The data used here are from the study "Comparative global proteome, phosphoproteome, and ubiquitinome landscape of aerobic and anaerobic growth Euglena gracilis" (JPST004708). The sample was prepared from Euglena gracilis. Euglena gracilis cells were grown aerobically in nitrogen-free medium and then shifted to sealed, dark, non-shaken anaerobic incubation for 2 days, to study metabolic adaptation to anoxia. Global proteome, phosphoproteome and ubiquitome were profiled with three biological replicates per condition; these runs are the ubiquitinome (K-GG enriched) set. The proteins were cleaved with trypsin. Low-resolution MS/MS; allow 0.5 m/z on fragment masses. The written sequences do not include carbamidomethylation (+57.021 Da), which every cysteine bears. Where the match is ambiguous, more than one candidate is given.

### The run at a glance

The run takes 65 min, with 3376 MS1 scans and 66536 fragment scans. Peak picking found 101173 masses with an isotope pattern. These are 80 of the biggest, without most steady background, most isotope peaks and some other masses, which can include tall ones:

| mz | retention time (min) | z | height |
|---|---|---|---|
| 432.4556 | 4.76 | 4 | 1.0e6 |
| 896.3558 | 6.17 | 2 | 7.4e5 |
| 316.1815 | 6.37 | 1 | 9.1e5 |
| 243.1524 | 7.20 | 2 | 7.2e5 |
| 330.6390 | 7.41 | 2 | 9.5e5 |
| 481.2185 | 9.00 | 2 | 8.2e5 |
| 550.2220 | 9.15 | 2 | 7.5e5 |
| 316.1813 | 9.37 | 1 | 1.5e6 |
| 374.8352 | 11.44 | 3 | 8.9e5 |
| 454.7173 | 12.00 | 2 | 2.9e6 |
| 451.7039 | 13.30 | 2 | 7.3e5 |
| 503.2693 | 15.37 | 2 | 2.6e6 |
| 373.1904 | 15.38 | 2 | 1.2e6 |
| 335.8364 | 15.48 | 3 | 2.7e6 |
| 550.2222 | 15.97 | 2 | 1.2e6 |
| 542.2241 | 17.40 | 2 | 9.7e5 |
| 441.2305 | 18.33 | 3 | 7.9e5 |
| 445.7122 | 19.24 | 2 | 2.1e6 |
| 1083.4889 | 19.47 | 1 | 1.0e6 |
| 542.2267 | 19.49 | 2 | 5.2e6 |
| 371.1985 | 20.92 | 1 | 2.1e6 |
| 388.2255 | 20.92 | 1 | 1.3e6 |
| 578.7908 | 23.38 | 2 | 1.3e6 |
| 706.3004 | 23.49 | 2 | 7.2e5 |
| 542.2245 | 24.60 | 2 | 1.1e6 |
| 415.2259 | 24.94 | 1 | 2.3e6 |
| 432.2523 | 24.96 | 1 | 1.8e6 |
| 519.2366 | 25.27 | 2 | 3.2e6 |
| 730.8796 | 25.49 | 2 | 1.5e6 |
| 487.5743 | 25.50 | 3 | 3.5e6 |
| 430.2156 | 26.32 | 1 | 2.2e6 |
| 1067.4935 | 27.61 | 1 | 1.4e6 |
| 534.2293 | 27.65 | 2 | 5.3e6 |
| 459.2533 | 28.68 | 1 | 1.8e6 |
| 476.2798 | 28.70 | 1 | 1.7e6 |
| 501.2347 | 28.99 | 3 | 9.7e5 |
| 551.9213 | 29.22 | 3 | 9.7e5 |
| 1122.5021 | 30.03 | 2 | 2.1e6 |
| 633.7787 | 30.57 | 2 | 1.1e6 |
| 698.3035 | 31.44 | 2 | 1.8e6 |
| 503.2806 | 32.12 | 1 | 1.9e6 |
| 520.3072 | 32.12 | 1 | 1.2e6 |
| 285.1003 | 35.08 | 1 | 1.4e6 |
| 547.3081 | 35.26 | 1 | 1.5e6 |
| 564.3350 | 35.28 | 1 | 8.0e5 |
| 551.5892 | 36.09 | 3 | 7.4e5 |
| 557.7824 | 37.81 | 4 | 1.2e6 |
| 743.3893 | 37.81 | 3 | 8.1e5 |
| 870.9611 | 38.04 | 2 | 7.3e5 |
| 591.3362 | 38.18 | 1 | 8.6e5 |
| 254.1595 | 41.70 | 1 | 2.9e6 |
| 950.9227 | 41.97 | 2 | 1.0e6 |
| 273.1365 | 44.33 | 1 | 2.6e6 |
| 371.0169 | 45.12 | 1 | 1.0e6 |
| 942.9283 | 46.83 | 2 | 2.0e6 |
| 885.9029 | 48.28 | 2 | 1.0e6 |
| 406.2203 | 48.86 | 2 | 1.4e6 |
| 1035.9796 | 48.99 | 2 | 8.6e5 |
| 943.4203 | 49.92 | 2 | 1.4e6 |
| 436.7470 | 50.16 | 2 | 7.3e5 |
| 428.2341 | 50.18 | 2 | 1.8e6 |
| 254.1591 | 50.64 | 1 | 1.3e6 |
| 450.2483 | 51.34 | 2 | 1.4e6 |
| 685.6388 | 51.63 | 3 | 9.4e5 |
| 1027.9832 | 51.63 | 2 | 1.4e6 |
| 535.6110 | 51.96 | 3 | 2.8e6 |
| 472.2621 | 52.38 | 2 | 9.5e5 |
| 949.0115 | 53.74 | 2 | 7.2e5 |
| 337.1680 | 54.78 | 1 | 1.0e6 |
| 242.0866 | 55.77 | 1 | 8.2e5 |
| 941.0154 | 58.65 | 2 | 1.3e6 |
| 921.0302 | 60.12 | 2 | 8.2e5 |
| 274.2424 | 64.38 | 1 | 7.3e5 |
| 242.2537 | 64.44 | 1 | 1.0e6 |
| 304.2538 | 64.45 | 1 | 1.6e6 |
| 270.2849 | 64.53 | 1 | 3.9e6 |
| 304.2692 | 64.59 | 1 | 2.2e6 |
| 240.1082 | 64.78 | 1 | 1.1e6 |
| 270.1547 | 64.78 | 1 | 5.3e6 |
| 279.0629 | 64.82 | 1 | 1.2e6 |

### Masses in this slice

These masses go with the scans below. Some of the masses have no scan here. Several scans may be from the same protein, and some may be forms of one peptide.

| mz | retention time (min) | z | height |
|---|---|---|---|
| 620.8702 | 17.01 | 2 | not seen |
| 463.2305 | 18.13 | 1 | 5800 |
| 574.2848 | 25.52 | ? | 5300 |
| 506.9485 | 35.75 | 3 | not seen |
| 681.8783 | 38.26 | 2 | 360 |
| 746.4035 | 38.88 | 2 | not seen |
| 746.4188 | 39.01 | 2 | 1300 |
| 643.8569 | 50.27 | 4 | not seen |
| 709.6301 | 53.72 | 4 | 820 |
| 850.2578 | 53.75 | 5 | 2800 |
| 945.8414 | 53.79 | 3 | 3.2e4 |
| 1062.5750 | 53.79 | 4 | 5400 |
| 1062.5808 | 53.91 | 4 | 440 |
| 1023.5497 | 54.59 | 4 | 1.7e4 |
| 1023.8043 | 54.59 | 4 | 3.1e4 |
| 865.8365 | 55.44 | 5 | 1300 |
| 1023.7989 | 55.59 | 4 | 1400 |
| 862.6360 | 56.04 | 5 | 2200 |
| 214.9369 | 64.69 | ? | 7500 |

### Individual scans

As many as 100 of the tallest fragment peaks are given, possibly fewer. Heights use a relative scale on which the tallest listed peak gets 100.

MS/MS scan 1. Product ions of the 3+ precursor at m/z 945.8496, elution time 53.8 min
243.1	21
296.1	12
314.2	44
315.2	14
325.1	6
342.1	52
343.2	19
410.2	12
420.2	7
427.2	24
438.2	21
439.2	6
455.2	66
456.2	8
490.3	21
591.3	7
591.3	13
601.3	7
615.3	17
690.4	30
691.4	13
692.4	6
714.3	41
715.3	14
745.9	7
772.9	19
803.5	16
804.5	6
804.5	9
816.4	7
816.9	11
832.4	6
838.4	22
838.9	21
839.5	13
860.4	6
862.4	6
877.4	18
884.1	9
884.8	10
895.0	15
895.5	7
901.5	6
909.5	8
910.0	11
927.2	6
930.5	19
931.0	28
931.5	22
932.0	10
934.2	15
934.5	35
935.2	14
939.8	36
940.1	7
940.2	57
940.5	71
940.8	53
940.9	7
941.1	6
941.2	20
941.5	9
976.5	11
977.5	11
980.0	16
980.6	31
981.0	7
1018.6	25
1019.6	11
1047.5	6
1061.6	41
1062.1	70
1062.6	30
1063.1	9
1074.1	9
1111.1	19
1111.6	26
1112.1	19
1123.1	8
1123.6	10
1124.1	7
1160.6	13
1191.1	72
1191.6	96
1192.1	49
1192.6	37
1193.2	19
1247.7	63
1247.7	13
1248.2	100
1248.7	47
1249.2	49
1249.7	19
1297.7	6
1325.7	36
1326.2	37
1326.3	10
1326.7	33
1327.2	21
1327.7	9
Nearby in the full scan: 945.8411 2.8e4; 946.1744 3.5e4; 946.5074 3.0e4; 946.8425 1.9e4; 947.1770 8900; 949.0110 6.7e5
Fragment ions:
y4: 490.3
y5 +T: 591.3
y5++: 296.1
y6 +V: 690.4
y7 +I: 803.5
y8 +Q: 931.5
y9 +S: 1018.6
y14++: 745.9
y16++ +GQ: 838.4
y17++ +I: 895.0
y18++ +A: 931.0
y19++ +V: 980.6
y20++ +Y: 1062.1
y21++ +V: 1111.6
y22++ +C: 1191.1
y23++ +I: 1247.7
y23+++: 832.4
y25++ +GV: 1325.7
y26+++ +Q: 927.2
b3 +GQG: 243.1
b4 +V: 342.1
b5 +I: 455.2
b6 +C: 615.3
b7 +V: 714.3
b8 +Y: 877.4
b9 +V: 976.5
b10 +A: 1047.5
b11 +I: 1160.6
b15++: 772.9
b16++ +S: 816.9
b18++ +SV: 910.0
b21++ +SQI: 1074.1
b22++ +V: 1123.6
b4-NH3: 325.1
b5-NH3: 438.2
a5: 427.2
prec-H2O+++: 940.2
b5-NH3 13C: 439.2
b5 13C: 456.2
y6 13C: 691.4
b7 13C: 715.3
y7 13C: 804.5
y9 13C: 1019.6
Leading candidate: GQGVICVYVAIGQKASSVSQIVTTLEK (confidence 99%)
Protein: ATP synthase subunit alpha, chloroplastic (atpA, P30392, Euglena gracilis)

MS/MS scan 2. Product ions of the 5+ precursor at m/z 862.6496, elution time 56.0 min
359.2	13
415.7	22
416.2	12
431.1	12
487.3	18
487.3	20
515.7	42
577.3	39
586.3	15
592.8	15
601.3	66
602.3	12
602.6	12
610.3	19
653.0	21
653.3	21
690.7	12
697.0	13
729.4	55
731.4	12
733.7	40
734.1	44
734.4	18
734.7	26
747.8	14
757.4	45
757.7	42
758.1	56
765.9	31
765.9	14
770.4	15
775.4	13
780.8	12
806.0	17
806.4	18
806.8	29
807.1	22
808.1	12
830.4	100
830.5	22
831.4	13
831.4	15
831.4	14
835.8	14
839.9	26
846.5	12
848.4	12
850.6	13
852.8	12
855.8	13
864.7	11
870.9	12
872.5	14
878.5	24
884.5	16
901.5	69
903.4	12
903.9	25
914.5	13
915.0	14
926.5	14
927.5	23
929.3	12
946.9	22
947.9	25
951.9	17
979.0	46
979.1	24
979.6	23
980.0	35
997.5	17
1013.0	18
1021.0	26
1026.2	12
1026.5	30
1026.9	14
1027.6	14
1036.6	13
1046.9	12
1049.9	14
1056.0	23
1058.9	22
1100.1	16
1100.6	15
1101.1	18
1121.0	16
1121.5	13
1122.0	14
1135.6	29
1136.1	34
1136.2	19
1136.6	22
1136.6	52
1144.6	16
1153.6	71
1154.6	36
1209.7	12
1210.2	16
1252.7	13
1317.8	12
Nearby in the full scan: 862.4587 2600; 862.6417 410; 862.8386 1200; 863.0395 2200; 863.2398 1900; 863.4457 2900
Fragment ions:
y3 +LAR: 359.2
y4 +Q: 487.3
y5 +N: 601.3
y6 +Q: 729.4
y7 +T: 830.4
y8 +A: 901.5
y10 +DQ: 1144.6
y14++: 765.9
b9: 927.5
b17++: 914.5
b18++ +E: 979.0
b20++ +LE: 1100.1
b20+++: 734.1
b21++ +A: 1135.6
b21+++: 757.7
b23++ +FS: 1252.7
y19++ or b29+++: 1056.0
y5 13C: 602.3
Leading candidate: AMKQVAGKLKLELAQFAELEAFSQFASDLDQATQNQLAR (confidence 99%)
Protein: ATP synthase subunit alpha, chloroplastic (atpA, P30392, Euglena gracilis)

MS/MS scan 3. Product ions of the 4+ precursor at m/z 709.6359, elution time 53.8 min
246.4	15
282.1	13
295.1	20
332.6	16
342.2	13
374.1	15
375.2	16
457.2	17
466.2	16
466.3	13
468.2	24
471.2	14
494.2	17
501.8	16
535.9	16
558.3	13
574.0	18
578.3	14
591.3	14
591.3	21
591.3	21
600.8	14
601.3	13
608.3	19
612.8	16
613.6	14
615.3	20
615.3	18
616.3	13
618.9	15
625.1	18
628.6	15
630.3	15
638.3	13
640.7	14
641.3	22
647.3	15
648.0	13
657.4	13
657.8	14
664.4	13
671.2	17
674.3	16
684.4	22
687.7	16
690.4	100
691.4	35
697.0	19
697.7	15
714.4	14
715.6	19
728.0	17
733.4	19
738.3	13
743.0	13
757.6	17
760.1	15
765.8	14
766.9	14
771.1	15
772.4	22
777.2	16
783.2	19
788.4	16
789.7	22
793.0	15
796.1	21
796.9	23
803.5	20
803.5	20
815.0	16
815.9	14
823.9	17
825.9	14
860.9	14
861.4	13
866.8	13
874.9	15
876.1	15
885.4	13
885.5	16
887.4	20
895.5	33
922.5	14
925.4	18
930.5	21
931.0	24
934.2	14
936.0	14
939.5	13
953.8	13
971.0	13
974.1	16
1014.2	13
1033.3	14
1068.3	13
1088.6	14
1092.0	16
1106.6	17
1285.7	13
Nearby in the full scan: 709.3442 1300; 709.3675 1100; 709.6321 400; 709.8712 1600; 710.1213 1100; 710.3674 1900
The same neutral mass as scan 1, in a different charge state and at about the same time. The peaks in common include scan 1's b4, b6, b7, y5, y6, y7 and y17++.
Fragment ions:
y5: 591.3
y6 +V: 690.4
y7 +I: 803.5
y17++: 895.5
y18++ +A: 930.5
b4: 342.2
b6 +IC: 615.3
b7 +V: 714.4
y6 13C: 691.4
Leading candidate: GQGVICVYVAIGQKASSVSQIVTTLEK (confidence 90%)
Protein: ATP synthase subunit alpha, chloroplastic (atpA, P30392, Euglena gracilis)

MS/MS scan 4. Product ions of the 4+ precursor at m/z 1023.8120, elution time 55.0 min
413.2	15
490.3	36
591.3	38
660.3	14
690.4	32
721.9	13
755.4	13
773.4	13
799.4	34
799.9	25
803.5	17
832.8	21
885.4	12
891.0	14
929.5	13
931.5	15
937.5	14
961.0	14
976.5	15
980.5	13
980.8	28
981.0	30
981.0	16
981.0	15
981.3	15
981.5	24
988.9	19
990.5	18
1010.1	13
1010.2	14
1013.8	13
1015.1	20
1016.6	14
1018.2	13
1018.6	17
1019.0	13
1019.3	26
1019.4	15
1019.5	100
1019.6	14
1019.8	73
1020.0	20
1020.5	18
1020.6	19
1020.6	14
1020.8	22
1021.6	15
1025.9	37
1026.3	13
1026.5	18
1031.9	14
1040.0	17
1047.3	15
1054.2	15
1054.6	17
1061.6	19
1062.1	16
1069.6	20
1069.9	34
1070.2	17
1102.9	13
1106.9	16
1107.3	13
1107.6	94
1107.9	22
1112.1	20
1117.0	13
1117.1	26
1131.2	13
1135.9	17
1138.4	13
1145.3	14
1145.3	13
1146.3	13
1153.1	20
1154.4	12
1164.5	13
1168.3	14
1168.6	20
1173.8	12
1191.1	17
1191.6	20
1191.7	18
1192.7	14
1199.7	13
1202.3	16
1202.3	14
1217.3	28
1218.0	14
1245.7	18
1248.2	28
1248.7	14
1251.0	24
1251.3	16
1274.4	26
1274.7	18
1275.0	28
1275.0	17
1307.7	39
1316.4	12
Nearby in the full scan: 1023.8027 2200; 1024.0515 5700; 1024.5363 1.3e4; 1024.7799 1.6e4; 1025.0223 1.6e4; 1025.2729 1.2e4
Fragment ions:
y4: 490.3
y5 +T: 591.3
y6 +V: 690.4
y7 +I: 803.5
y8 +Q: 931.5
y9 +S: 1018.6
y20++: 1061.6
y22++ +CV: 1191.1
b7: 660.3
b8 +I: 773.4
b16++: 799.4
b8-H2O: 755.4
Leading candidate: TAVATDTILNQKGQGVICVYVAIGQKASSVSQIVTTLEK selected as M+1 (confidence 45%) or TAVATDTILNQKGQGVICVYVAIGQ[+0.9840]KASSVSQIVTTLEK (confidence 10%) or TAVATDTILNQKGQGVICVYVAIGQKASSVSQ[+0.9840]IVTTLEK (confidence 10%) or TAVATDTILN[+0.9840]QKGQGVICVYVAIGQKASSVSQIVTTLEK (confidence 5%)
Protein: ATP synthase subunit alpha, chloroplastic (atpA, P30392, Euglena gracilis), if the peptide is right

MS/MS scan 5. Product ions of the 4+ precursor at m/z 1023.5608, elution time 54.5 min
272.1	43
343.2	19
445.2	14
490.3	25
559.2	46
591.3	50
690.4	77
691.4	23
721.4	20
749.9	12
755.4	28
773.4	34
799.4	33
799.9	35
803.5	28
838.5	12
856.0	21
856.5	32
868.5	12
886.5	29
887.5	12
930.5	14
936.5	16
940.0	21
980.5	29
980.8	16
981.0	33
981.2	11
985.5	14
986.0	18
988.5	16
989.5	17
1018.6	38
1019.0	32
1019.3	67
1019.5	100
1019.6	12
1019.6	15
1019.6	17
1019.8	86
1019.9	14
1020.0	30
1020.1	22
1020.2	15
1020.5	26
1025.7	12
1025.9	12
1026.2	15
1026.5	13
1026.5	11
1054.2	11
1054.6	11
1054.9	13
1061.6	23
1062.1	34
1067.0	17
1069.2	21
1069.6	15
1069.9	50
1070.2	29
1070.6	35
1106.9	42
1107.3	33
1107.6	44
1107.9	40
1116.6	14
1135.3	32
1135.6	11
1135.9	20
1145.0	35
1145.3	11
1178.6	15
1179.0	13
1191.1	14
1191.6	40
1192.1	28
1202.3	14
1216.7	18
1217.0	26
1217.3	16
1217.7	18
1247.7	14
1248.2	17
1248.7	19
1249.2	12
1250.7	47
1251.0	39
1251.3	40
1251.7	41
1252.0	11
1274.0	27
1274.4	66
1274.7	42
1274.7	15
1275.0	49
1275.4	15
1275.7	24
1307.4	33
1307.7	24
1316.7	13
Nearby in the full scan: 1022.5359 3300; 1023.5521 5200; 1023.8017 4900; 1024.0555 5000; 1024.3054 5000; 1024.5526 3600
Compared with scan 1, this peptide measures about 1255.69 Da heavier. Shared peaks include that scan's y6, y7, y9, y16++, y19++, y20++, y22++ and y23++. Moved by the same mass, divided by the ion's charge: scan 1's y23+++ to 1250.7 (y35+++ here).
Fragment ions:
y4: 490.3
y5 +T: 591.3
y6 +V: 690.4
y7 +I: 803.5
y9 +SQ: 1018.6
y16++: 838.5
y18++ +AI: 930.5
y19++ +V: 980.5
y20++ +Y: 1062.1
y22++ +CV: 1191.1
y23++ +I: 1248.2
y31+++: 1106.9
y32+++ +I: 1145.0
y35+++ +TDT: 1250.7
y36+++ +A: 1274.4
y37+++ +V: 1307.4
b3 +TAV: 272.1
b4 +A: 343.2
b6 +TD: 559.2
b8 +TI: 773.4
b9 +L: 886.5
b14++: 721.4
b15++ +G: 749.9
b16++ +V: 799.9
b17++ +I: 856.5
b19++ +CV: 986.0
b20++ +Y: 1067.0
b21++ +V: 1116.6
b8-H2O: 755.4
b9-H2O: 868.5
prec-H2O++++: 1019.3
y6 13C: 691.4
b9 13C: 887.5
Leading candidate: TAVATDTILNQKGQGVICVYVAIGQKASSVSQIVTTLEK (confidence 99%)
Protein: ATP synthase subunit alpha, chloroplastic (atpA, P30392, Euglena gracilis)

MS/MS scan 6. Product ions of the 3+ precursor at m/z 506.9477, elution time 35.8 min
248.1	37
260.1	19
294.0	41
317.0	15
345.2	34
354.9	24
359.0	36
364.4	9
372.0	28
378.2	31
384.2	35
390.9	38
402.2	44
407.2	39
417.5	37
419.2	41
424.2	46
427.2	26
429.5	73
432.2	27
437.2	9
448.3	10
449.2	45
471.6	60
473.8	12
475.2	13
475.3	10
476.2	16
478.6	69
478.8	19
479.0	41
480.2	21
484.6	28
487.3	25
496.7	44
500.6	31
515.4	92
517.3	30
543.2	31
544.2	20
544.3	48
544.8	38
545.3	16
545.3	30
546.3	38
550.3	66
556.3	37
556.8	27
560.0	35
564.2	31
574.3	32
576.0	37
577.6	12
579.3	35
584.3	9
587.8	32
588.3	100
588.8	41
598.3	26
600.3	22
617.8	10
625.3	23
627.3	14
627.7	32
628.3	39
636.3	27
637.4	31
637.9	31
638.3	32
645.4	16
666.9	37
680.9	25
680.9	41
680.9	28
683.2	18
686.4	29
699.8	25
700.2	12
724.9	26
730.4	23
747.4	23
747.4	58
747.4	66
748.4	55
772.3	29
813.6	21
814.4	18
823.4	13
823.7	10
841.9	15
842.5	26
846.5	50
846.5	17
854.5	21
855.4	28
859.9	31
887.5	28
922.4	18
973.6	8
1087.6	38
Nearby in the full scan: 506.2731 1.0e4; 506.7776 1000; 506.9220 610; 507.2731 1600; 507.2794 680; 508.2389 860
Fragment ions:
y4: 545.3
y6 +TT: 747.4
y7 +V: 846.5
y7++: 424.2
y10++ +SQI: 588.3
y11++ +V: 637.4
y12++ +S: 680.9
y13++ +S: 724.9
b4: 345.2
b8: 772.3
b9++ +T: 437.2
y6-NH3: 730.4
b9-H2O: 855.4
b10-H2O++: 478.8
y3 or b5: 432.2
y9++ or b11++: 544.3
y9 or b11: 1087.6
Leading candidate: ASSVSQIVTTLEKR (confidence 90%)
Protein: ATP synthase subunit alpha, chloroplastic (atpA, P30392, Euglena gracilis)

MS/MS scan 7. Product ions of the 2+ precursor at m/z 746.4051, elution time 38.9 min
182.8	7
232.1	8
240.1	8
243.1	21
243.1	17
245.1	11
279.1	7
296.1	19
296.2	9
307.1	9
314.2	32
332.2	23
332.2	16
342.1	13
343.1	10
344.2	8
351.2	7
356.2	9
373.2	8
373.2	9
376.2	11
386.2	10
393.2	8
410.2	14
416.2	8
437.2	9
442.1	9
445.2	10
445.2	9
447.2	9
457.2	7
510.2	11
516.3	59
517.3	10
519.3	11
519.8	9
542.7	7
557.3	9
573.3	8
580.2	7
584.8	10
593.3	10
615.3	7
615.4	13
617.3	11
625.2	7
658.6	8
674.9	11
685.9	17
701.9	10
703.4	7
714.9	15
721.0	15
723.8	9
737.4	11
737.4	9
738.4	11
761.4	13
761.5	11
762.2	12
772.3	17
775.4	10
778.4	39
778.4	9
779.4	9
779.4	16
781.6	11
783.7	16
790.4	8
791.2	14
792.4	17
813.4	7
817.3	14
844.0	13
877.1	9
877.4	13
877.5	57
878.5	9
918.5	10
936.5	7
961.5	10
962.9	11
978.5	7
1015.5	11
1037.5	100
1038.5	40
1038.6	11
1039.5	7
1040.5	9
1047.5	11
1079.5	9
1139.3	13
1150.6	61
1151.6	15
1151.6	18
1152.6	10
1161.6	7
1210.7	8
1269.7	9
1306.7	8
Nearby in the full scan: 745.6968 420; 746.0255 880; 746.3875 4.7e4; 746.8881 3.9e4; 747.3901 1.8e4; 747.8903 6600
Against scan 1, the neutral mass is about 1343.73 Da lighter. The peaks in common include scan 1's b3, b4 and b10. Moved by the same mass, divided by the ion's charge: scan 1's y22++ to 519.3 (y9++ here).
Fragment ions:
y3 +GQK: 332.2
y4 +I: 445.2
y5 +A: 516.3
y7 +YV: 778.4
y8 +V: 877.5
y9 +C: 1037.5
y9++: 519.3
y10 +I: 1150.6
y11++ +V: 625.2
y12 +G: 1306.7
b3 +GQG: 243.1
b4 +V: 342.1
b10: 1047.5
y7-NH3: 761.4
b5-H2O: 437.2
y3-H2O or a4: 314.2
y6 or b6: 615.4
prec-H2O++: 737.4
y5 13C: 517.3
y8 13C: 878.5
y9 13C: 1038.5
y10 13C: 1151.6
Leading candidate: GQGVICVYVAIGQK (confidence 99%)
Protein: ATP synthase subunit alpha, chloroplastic (atpA, P30392, Euglena gracilis)

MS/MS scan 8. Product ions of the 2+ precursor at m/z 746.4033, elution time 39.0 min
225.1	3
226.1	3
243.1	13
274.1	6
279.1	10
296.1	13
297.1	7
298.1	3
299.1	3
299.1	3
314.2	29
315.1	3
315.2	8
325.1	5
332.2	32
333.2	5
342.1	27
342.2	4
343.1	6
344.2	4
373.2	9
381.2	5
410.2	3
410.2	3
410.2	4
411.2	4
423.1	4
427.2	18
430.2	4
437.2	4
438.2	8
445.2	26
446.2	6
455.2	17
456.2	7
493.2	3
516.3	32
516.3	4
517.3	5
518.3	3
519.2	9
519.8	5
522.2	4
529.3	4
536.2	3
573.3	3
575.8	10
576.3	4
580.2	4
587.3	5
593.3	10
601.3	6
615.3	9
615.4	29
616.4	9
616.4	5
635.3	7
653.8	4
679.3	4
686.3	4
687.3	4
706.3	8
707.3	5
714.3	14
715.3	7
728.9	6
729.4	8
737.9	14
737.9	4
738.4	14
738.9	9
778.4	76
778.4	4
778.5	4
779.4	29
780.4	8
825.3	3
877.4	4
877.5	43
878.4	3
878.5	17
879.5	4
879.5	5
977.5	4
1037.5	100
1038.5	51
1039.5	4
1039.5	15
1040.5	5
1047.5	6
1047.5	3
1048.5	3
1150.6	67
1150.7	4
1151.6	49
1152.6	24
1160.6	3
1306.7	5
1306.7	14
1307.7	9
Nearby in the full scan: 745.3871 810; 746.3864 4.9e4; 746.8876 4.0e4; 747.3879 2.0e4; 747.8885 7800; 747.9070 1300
Same precursor as scan 7 and at about the same time. Recurring here: that scan's y4, y5, y7, y8, y9, y9++, y10 and y12.
Fragment ions:
y3 +GQK: 332.2
y4 +I: 445.2
y5 +A: 516.3
y7 +YV: 778.4
y8 +V: 877.5
y9 +C: 1037.5
y9++: 519.2
y10 +I: 1150.6
y10++: 575.8
y12 +GV: 1306.7
y12++: 653.8
b3 +GQG: 243.1
b4 +V: 342.1
b5 +I: 455.2
b7 +CV: 714.3
b10 +YVA: 1047.5
b11 +I: 1160.6
b3-H2O: 225.1
b3-NH3: 226.1
b4-NH3: 325.1
b5-H2O: 437.2
b5-NH3: 438.2
a6: 587.3
a7: 686.3
a4 or y3-H2O: 314.2
a5 or y4-H2O: 427.2
b6 or y6: 615.3
prec-NH3++: 738.4
y4 13C: 446.2
b5 13C: 456.2
b7 13C: 715.3
y8 13C: 878.4
y9 13C: 1038.5
y12 13C: 1307.7
Leading candidate: GQGVICVYVAIGQK (confidence 99%)
Protein: ATP synthase subunit alpha, chloroplastic (atpA, P30392, Euglena gracilis)

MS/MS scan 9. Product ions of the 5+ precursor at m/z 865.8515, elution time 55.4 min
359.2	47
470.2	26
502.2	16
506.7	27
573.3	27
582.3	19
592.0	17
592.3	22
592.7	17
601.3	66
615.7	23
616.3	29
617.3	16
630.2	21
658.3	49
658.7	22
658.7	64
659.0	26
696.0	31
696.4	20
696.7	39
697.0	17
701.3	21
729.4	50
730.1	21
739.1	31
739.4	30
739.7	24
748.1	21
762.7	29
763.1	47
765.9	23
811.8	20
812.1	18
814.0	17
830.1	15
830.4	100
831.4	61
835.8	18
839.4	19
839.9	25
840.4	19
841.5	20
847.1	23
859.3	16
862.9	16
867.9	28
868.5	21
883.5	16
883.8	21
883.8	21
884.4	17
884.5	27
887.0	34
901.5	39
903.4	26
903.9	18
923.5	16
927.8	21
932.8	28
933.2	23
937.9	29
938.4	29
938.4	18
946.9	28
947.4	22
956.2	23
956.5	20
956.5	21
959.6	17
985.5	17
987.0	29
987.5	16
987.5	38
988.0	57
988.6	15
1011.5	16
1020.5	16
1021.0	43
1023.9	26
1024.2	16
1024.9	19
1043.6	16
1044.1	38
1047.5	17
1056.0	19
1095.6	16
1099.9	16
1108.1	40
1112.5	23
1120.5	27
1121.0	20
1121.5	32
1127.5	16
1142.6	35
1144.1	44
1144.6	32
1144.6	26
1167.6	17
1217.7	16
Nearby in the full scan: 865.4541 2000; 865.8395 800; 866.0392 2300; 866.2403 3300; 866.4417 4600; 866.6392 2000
Relative to scan 2, the neutral mass is about 16.01 Da heavier. The peaks in common include scan 2's y3, y5, y6, y8 and y10. Shifted by that mass, divided by the ion's charge: scan 2's b18++ to 987.5, b20++ to 1108.1, b20+++ to 739.1, b21++ to 1144.1, b21+++ to 763.1.
Fragment ions:
y3 +LAR: 359.2
y5 +NQ: 601.3
y6 +Q: 729.4
y8 +AT: 901.5
y10 +DQ: 1144.6
y19++: 1056.0
y20++ +E: 1120.5
b16++: 887.0
b18++ +AE: 987.5
b19++ +L: 1044.1
b19+++: 696.0
b20++ +E: 1108.1
b20+++: 739.1
b21++ +A: 1144.1
b21+++: 763.1
b31+++: 1142.6
y4-NH3: 470.2
y8-NH3: 884.5
y9-H2O: 1011.5
y10-NH3: 1127.5
y7 or b8: 830.4
y8-H2O or b24+++: 883.5
Leading candidate: AM[+15.9949]KQVAGKLKLELAQFAELEAFSQFASDLDQATQNQLAR (confidence 99%)
Protein: ATP synthase subunit alpha, chloroplastic (atpA, P30392, Euglena gracilis)

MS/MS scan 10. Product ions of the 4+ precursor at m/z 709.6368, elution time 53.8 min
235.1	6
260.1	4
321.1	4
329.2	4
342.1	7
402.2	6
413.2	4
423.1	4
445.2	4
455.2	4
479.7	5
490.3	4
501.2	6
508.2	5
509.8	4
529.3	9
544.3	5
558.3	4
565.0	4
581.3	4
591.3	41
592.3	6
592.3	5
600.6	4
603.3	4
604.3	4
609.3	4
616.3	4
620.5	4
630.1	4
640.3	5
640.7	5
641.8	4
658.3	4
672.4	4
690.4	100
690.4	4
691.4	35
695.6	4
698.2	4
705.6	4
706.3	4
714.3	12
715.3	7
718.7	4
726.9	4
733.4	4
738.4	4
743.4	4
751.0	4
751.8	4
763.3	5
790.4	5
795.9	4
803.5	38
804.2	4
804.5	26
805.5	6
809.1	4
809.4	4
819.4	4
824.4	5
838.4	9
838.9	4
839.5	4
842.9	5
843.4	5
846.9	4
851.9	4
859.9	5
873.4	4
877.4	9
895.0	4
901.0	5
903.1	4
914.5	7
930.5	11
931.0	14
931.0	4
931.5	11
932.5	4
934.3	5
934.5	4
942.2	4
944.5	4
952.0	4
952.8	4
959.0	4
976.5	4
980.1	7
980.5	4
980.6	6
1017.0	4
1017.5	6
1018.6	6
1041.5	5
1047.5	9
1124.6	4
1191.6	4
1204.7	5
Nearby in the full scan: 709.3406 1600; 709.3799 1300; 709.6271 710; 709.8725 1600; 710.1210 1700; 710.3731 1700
Same precursor as scan 3 and at about the same time. Shared peaks include that scan's b4, b7, y5, y6, y7 and y18++.
Fragment ions:
y4: 490.3
y5 +T: 591.3
y6 +V: 690.4
y7 +I: 803.5
y8 +Q: 931.5
y9 +S: 1018.6
y11 +SV: 1204.7
y16++: 838.4
y17++ +I: 895.0
y18++ +A: 931.0
y19++ +V: 980.1
b4: 342.1
b5 +I: 455.2
b7 +CV: 714.3
b8 +Y: 877.4
b9 +V: 976.5
b10 +A: 1047.5
y6-H2O: 672.4
y5 13C: 592.3
b7 13C: 715.3
y8 13C: 932.5
Leading candidate: GQGVICVYVAIGQKASSVSQIVTTLEK (confidence 99%)
Protein: ATP synthase subunit alpha, chloroplastic (atpA, P30392, Euglena gracilis)

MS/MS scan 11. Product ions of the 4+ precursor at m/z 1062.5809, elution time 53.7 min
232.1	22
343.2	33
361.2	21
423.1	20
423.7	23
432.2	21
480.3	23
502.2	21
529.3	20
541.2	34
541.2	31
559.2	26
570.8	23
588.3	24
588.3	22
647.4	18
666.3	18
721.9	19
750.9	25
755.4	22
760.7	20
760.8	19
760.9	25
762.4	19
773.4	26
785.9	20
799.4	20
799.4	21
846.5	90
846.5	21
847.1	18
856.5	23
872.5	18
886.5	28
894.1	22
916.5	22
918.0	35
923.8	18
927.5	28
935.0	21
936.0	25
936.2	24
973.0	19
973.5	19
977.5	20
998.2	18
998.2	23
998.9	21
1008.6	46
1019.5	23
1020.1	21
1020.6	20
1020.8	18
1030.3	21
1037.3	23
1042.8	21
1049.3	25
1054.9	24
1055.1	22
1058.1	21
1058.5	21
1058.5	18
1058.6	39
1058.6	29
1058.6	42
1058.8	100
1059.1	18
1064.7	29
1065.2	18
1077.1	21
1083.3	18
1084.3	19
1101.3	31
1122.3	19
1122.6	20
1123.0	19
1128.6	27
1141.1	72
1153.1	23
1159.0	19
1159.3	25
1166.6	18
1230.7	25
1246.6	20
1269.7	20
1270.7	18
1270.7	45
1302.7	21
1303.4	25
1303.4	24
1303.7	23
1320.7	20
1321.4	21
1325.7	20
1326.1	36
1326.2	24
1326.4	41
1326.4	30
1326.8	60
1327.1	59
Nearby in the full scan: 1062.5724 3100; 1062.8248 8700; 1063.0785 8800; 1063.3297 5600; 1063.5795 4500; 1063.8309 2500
Compared with scan 5, this peptide measures about 156.08 Da heavier. Recurring here: that scan's b4, b6, b8, b9 and b16++. Shifted by that mass, divided by the ion's charge: that scan's y6 to 846.5 (y7 here), y18++ to 1008.6 (y19++ here), y23++ to 1325.7 (y24++ here).
Fragment ions:
y3 +EKR: 432.2
y7: 846.5
y19++: 1008.6
y24++: 1325.7
b4: 343.2
b6 +TD: 559.2
b8 +TI: 773.4
b9 +L: 886.5
b11 +NQ: 1128.6
b16++: 799.4
b18++ +IC: 936.0
b6-H2O: 541.2
b8-H2O: 755.4
Leading candidate: TAVATDTILNQKGQGVICVYVAIGQKASSVSQIVTTLEKR (confidence 99%)
Protein: ATP synthase subunit alpha, chloroplastic (atpA, P30392, Euglena gracilis)

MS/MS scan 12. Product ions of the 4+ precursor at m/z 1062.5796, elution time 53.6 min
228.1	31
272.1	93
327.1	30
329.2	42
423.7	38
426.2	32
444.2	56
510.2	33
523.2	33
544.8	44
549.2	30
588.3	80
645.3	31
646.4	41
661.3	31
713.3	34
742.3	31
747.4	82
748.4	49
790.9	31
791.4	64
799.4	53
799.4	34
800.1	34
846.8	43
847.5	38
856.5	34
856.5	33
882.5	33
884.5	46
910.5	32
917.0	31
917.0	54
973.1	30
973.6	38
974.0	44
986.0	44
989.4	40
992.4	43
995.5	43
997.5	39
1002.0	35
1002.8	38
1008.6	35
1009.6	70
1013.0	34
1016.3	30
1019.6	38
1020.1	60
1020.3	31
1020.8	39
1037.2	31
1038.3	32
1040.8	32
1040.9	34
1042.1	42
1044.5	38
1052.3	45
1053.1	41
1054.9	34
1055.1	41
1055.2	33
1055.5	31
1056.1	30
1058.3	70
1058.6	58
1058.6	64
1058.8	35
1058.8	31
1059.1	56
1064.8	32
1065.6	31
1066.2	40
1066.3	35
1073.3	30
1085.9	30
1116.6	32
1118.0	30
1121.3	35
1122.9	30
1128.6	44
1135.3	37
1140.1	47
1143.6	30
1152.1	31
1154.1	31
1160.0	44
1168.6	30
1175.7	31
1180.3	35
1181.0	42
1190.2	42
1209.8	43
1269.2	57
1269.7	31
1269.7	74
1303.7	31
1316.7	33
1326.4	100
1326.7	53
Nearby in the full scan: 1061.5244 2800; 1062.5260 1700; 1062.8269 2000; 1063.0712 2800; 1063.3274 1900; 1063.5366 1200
Compared with scan 5, the neutral mass is about 156.08 Da heavier. Recurring here: that scan's b3 and b21++. Shifted by that mass, divided by the ion's charge: that scan's y4 to 646.4 (y5 here), y5 to 747.4 (y6 here), y22++ to 1269.2 (y23++ here).
Fragment ions:
y5: 646.4
y6 +T: 747.4
y23++: 1269.2
b3 +TAV: 272.1
b5 +AT: 444.2
b11: 1128.6
b21++: 1116.6
b22++ +A: 1152.1
y6 13C: 748.4
Leading candidate: TAVATDTILNQKGQGVICVYVAIGQKASSVSQIVTTLEKR (confidence 99%)
Protein: ATP synthase subunit alpha, chloroplastic (atpA, P30392, Euglena gracilis)

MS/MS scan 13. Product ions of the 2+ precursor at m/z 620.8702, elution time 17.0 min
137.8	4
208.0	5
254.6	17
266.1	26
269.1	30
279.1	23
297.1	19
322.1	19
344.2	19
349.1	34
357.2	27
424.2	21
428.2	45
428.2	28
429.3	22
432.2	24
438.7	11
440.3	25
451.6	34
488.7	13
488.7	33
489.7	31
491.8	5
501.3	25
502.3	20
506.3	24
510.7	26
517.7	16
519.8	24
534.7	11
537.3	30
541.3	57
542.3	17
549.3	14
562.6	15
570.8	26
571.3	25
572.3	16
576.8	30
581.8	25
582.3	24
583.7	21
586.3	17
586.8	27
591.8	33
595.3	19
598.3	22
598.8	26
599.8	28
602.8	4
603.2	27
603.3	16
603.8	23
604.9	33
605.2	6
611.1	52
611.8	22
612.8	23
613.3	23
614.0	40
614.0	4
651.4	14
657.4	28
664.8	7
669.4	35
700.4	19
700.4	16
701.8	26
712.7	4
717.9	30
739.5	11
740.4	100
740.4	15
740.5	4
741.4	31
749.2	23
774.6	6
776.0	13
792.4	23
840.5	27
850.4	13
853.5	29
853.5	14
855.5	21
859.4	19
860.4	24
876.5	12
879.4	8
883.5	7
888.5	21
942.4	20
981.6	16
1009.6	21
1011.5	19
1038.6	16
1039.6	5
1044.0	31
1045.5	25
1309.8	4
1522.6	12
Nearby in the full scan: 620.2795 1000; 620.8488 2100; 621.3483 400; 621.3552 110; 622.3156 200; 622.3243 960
Fragment ions:
y4: 428.2
y5 +I: 541.3
y6 +Q: 669.4
y7 +A: 740.4
y8 +I: 853.5
y9 +K: 981.6
y9++: 491.8
y10 +G: 1038.6
y10++: 519.8
b5: 501.3
b7 +AQ: 700.4
b10 +IPV: 1009.6
y5 13C: 542.3
y10 13C: 1039.6
Leading candidate: TTGKIAQIPVGR (confidence 90%)
Protein: ATP synthase subunit alpha, chloroplastic (atpA, P30392, Euglena gracilis)

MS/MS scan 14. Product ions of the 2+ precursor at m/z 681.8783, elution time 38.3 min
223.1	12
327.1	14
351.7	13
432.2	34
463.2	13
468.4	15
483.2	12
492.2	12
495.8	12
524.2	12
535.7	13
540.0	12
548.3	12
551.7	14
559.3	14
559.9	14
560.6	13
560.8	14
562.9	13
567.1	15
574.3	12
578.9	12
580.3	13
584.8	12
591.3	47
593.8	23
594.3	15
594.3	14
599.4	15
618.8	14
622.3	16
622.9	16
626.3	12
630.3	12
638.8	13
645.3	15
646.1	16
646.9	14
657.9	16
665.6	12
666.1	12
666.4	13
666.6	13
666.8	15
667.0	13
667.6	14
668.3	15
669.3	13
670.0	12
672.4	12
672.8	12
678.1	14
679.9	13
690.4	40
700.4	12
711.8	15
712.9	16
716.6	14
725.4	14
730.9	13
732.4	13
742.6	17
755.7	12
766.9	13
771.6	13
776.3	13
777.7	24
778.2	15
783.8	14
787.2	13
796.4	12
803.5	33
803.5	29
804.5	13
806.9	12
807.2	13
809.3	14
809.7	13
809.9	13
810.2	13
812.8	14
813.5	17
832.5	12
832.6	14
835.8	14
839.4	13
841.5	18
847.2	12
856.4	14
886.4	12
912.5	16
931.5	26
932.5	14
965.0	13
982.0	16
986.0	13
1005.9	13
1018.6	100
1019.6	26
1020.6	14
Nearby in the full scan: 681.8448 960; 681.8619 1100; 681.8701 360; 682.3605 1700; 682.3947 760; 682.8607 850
Against scan 3, this peptide measures about 1472.77 Da lighter. The peaks in common include scan 3's y5, y6 and y7.
Fragment ions:
y5: 591.3
y6 +V: 690.4
y7 +I: 803.5
y8 +Q: 931.5
y9 +S: 1018.6
b5: 432.2
y5-NH3: 574.3
b4-H2O: 327.1
b9-NH3: 856.4
prec-H2O++: 672.8
y8 13C: 932.5
y9 13C: 1019.6
Leading candidate: ASSVSQIVTTLEK (confidence 99%)
Protein: ATP synthase subunit alpha, chloroplastic (atpA, P30392, Euglena gracilis)

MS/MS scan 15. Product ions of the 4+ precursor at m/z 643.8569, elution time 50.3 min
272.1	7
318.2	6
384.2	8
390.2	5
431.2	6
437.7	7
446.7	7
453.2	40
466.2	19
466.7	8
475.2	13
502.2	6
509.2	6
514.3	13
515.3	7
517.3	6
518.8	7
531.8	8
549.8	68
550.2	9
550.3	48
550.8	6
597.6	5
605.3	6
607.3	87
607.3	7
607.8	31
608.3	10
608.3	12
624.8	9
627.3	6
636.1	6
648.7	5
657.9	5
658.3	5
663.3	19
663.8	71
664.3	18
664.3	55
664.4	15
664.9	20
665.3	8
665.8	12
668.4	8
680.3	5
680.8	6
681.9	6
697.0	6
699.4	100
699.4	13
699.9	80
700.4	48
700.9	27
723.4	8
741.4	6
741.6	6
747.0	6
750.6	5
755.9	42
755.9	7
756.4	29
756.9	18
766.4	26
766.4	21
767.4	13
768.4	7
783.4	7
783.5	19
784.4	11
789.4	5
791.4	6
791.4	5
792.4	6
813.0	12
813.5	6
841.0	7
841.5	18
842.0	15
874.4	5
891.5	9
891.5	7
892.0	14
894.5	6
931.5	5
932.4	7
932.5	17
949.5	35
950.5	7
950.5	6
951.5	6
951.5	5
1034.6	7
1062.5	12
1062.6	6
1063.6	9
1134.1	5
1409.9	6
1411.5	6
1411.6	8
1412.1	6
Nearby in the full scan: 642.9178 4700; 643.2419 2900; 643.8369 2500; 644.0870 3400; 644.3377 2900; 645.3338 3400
Fragment ions:
y7: 783.5
y9++ +MI: 514.3
y10++ +A: 549.8
y11++ +D: 607.3
y12++ +I: 663.8
y13++ +A: 699.4
y14++ +I: 755.9
y15++ +L: 813.0
y16++ +G: 841.5
y17++ +T: 892.0
b4: 453.2
b5 +P: 550.3
b6 +L: 663.3
b7 +Q: 791.4
b8++ +T: 446.7
b9 +G: 949.5
b9++: 475.2
b10 +L: 1062.5
b10++: 531.8
b13++ +IAI: 680.3
y6-H2O: 668.4
y7-NH3: 766.4
b8-H2O: 874.4
b9-H2O: 931.5
b9-NH3: 932.5
a10: 1034.6
y7 13C: 784.4
b9 13C: 950.5
Leading candidate: SVHEPLQTGLIAIDAMIPIGRGQR (confidence 99%)
Protein: ATP synthase subunit alpha, chloroplastic (atpA, P30392, Euglena gracilis)

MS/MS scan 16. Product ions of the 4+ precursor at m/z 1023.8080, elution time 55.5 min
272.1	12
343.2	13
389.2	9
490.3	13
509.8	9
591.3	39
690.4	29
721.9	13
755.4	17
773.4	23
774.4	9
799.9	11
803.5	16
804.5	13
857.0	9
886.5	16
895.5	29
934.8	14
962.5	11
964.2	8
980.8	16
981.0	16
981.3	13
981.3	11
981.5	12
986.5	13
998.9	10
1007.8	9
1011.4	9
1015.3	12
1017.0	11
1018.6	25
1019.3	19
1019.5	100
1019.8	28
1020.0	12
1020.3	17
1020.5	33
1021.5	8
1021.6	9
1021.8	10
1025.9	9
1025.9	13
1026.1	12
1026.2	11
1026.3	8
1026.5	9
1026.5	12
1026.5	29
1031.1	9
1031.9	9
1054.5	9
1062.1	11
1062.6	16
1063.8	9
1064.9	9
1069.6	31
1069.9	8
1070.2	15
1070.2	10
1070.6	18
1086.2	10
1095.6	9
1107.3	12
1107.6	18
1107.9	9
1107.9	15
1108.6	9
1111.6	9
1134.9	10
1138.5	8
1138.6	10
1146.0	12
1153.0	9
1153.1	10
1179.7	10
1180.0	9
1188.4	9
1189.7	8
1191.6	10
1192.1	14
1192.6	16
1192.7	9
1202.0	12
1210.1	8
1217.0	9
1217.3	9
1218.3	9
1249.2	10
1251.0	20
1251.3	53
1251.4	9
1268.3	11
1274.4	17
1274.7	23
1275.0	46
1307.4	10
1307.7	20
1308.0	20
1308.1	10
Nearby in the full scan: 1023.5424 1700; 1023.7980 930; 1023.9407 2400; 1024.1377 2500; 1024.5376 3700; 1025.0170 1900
Fragment ions:
y3 +LEK: 389.2
y4 +T: 490.3
y5 +T: 591.3
y6 +V: 690.4
y7 +I: 803.5
y9 +SQ: 1018.6
y19++: 980.8
y20++ +Y: 1062.1
y22++ +CV: 1191.6
y30+++: 1069.6
b3 +TAV: 272.1
b4 +A: 343.2
b8: 773.4
b9 +L: 886.5
b8-H2O: 755.4
y21++ or b11-NH3: 1111.6
y12-NH3 or y36+++: 1274.7
prec-H2O++++: 1019.5
b8 13C: 774.4
Leading candidate: TAVATDTILNQKGQGVICVYVAIGQ[+0.9840]KASSVSQIVTTLEK (confidence 45%) or TAVATDTILNQKGQGVICVYVAIGQKASSVSQ[+0.9840]IVTTLEK (confidence 40%)
Protein: ATP synthase subunit alpha, chloroplastic (atpA, P30392, Euglena gracilis)

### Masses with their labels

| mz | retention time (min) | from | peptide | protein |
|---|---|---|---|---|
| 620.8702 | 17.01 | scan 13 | TTGKIAQIPVGR | atpA |
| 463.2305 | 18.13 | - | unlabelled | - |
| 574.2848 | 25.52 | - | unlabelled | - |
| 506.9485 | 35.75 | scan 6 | ASSVSQIVTTLEKR | atpA |
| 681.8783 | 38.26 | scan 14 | ASSVSQIVTTLEK | atpA |
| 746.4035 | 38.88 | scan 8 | GQGVICVYVAIGQK | atpA |
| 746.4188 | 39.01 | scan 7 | GQGVICVYVAIGQK | atpA |
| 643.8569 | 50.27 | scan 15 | SVHEPLQTGLIAIDAMIPIGRGQR | atpA |
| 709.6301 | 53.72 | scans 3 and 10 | GQGVICVYVAIGQKASSVSQIVTTLEK | atpA |
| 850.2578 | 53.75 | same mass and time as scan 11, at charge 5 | TAVATDTILNQKGQGVICVYVAIGQKASSVSQIVTTLEKR | atpA |
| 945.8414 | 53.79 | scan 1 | GQGVICVYVAIGQKASSVSQIVTTLEK | atpA |
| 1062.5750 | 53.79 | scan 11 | TAVATDTILNQKGQGVICVYVAIGQKASSVSQIVTTLEKR | atpA |
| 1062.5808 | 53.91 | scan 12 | TAVATDTILNQKGQGVICVYVAIGQKASSVSQIVTTLEKR | atpA |
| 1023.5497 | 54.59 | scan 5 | TAVATDTILNQKGQGVICVYVAIGQKASSVSQIVTTLEK | atpA |
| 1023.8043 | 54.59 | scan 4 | TAVATDTILNQKGQGVICVYVAIGQKASSVSQIVTTLEK selected as M+1 (only a guess) | atpA, if the peptide is right |
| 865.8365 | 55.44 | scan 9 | AM[+15.9949]KQVAGKLKLELAQFAELEAFSQFASDLDQATQNQLAR | atpA |
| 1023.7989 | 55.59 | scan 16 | TAVATDTILNQKGQGVICVYVAIGQ[+0.9840]KASSVSQIVTTLEK (site uncertain) | atpA |
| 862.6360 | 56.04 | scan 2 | AMKQVAGKLKLELAQFAELEAFSQFASDLDQATQNQLAR | atpA |
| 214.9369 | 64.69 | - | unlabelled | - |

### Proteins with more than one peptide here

- Scans 1, 2, 3, 5, 6, 7, 8, 9, 10, 11, 12, 13, 14, 15 and 16: 9 peptides of ATP synthase subunit alpha, chloroplastic (atpA, P30392, Euglena gracilis). These scans cover residues 91-102, 142-165, 177-216 and 375-413 of its 506 residues. Scan 4 may belong here too.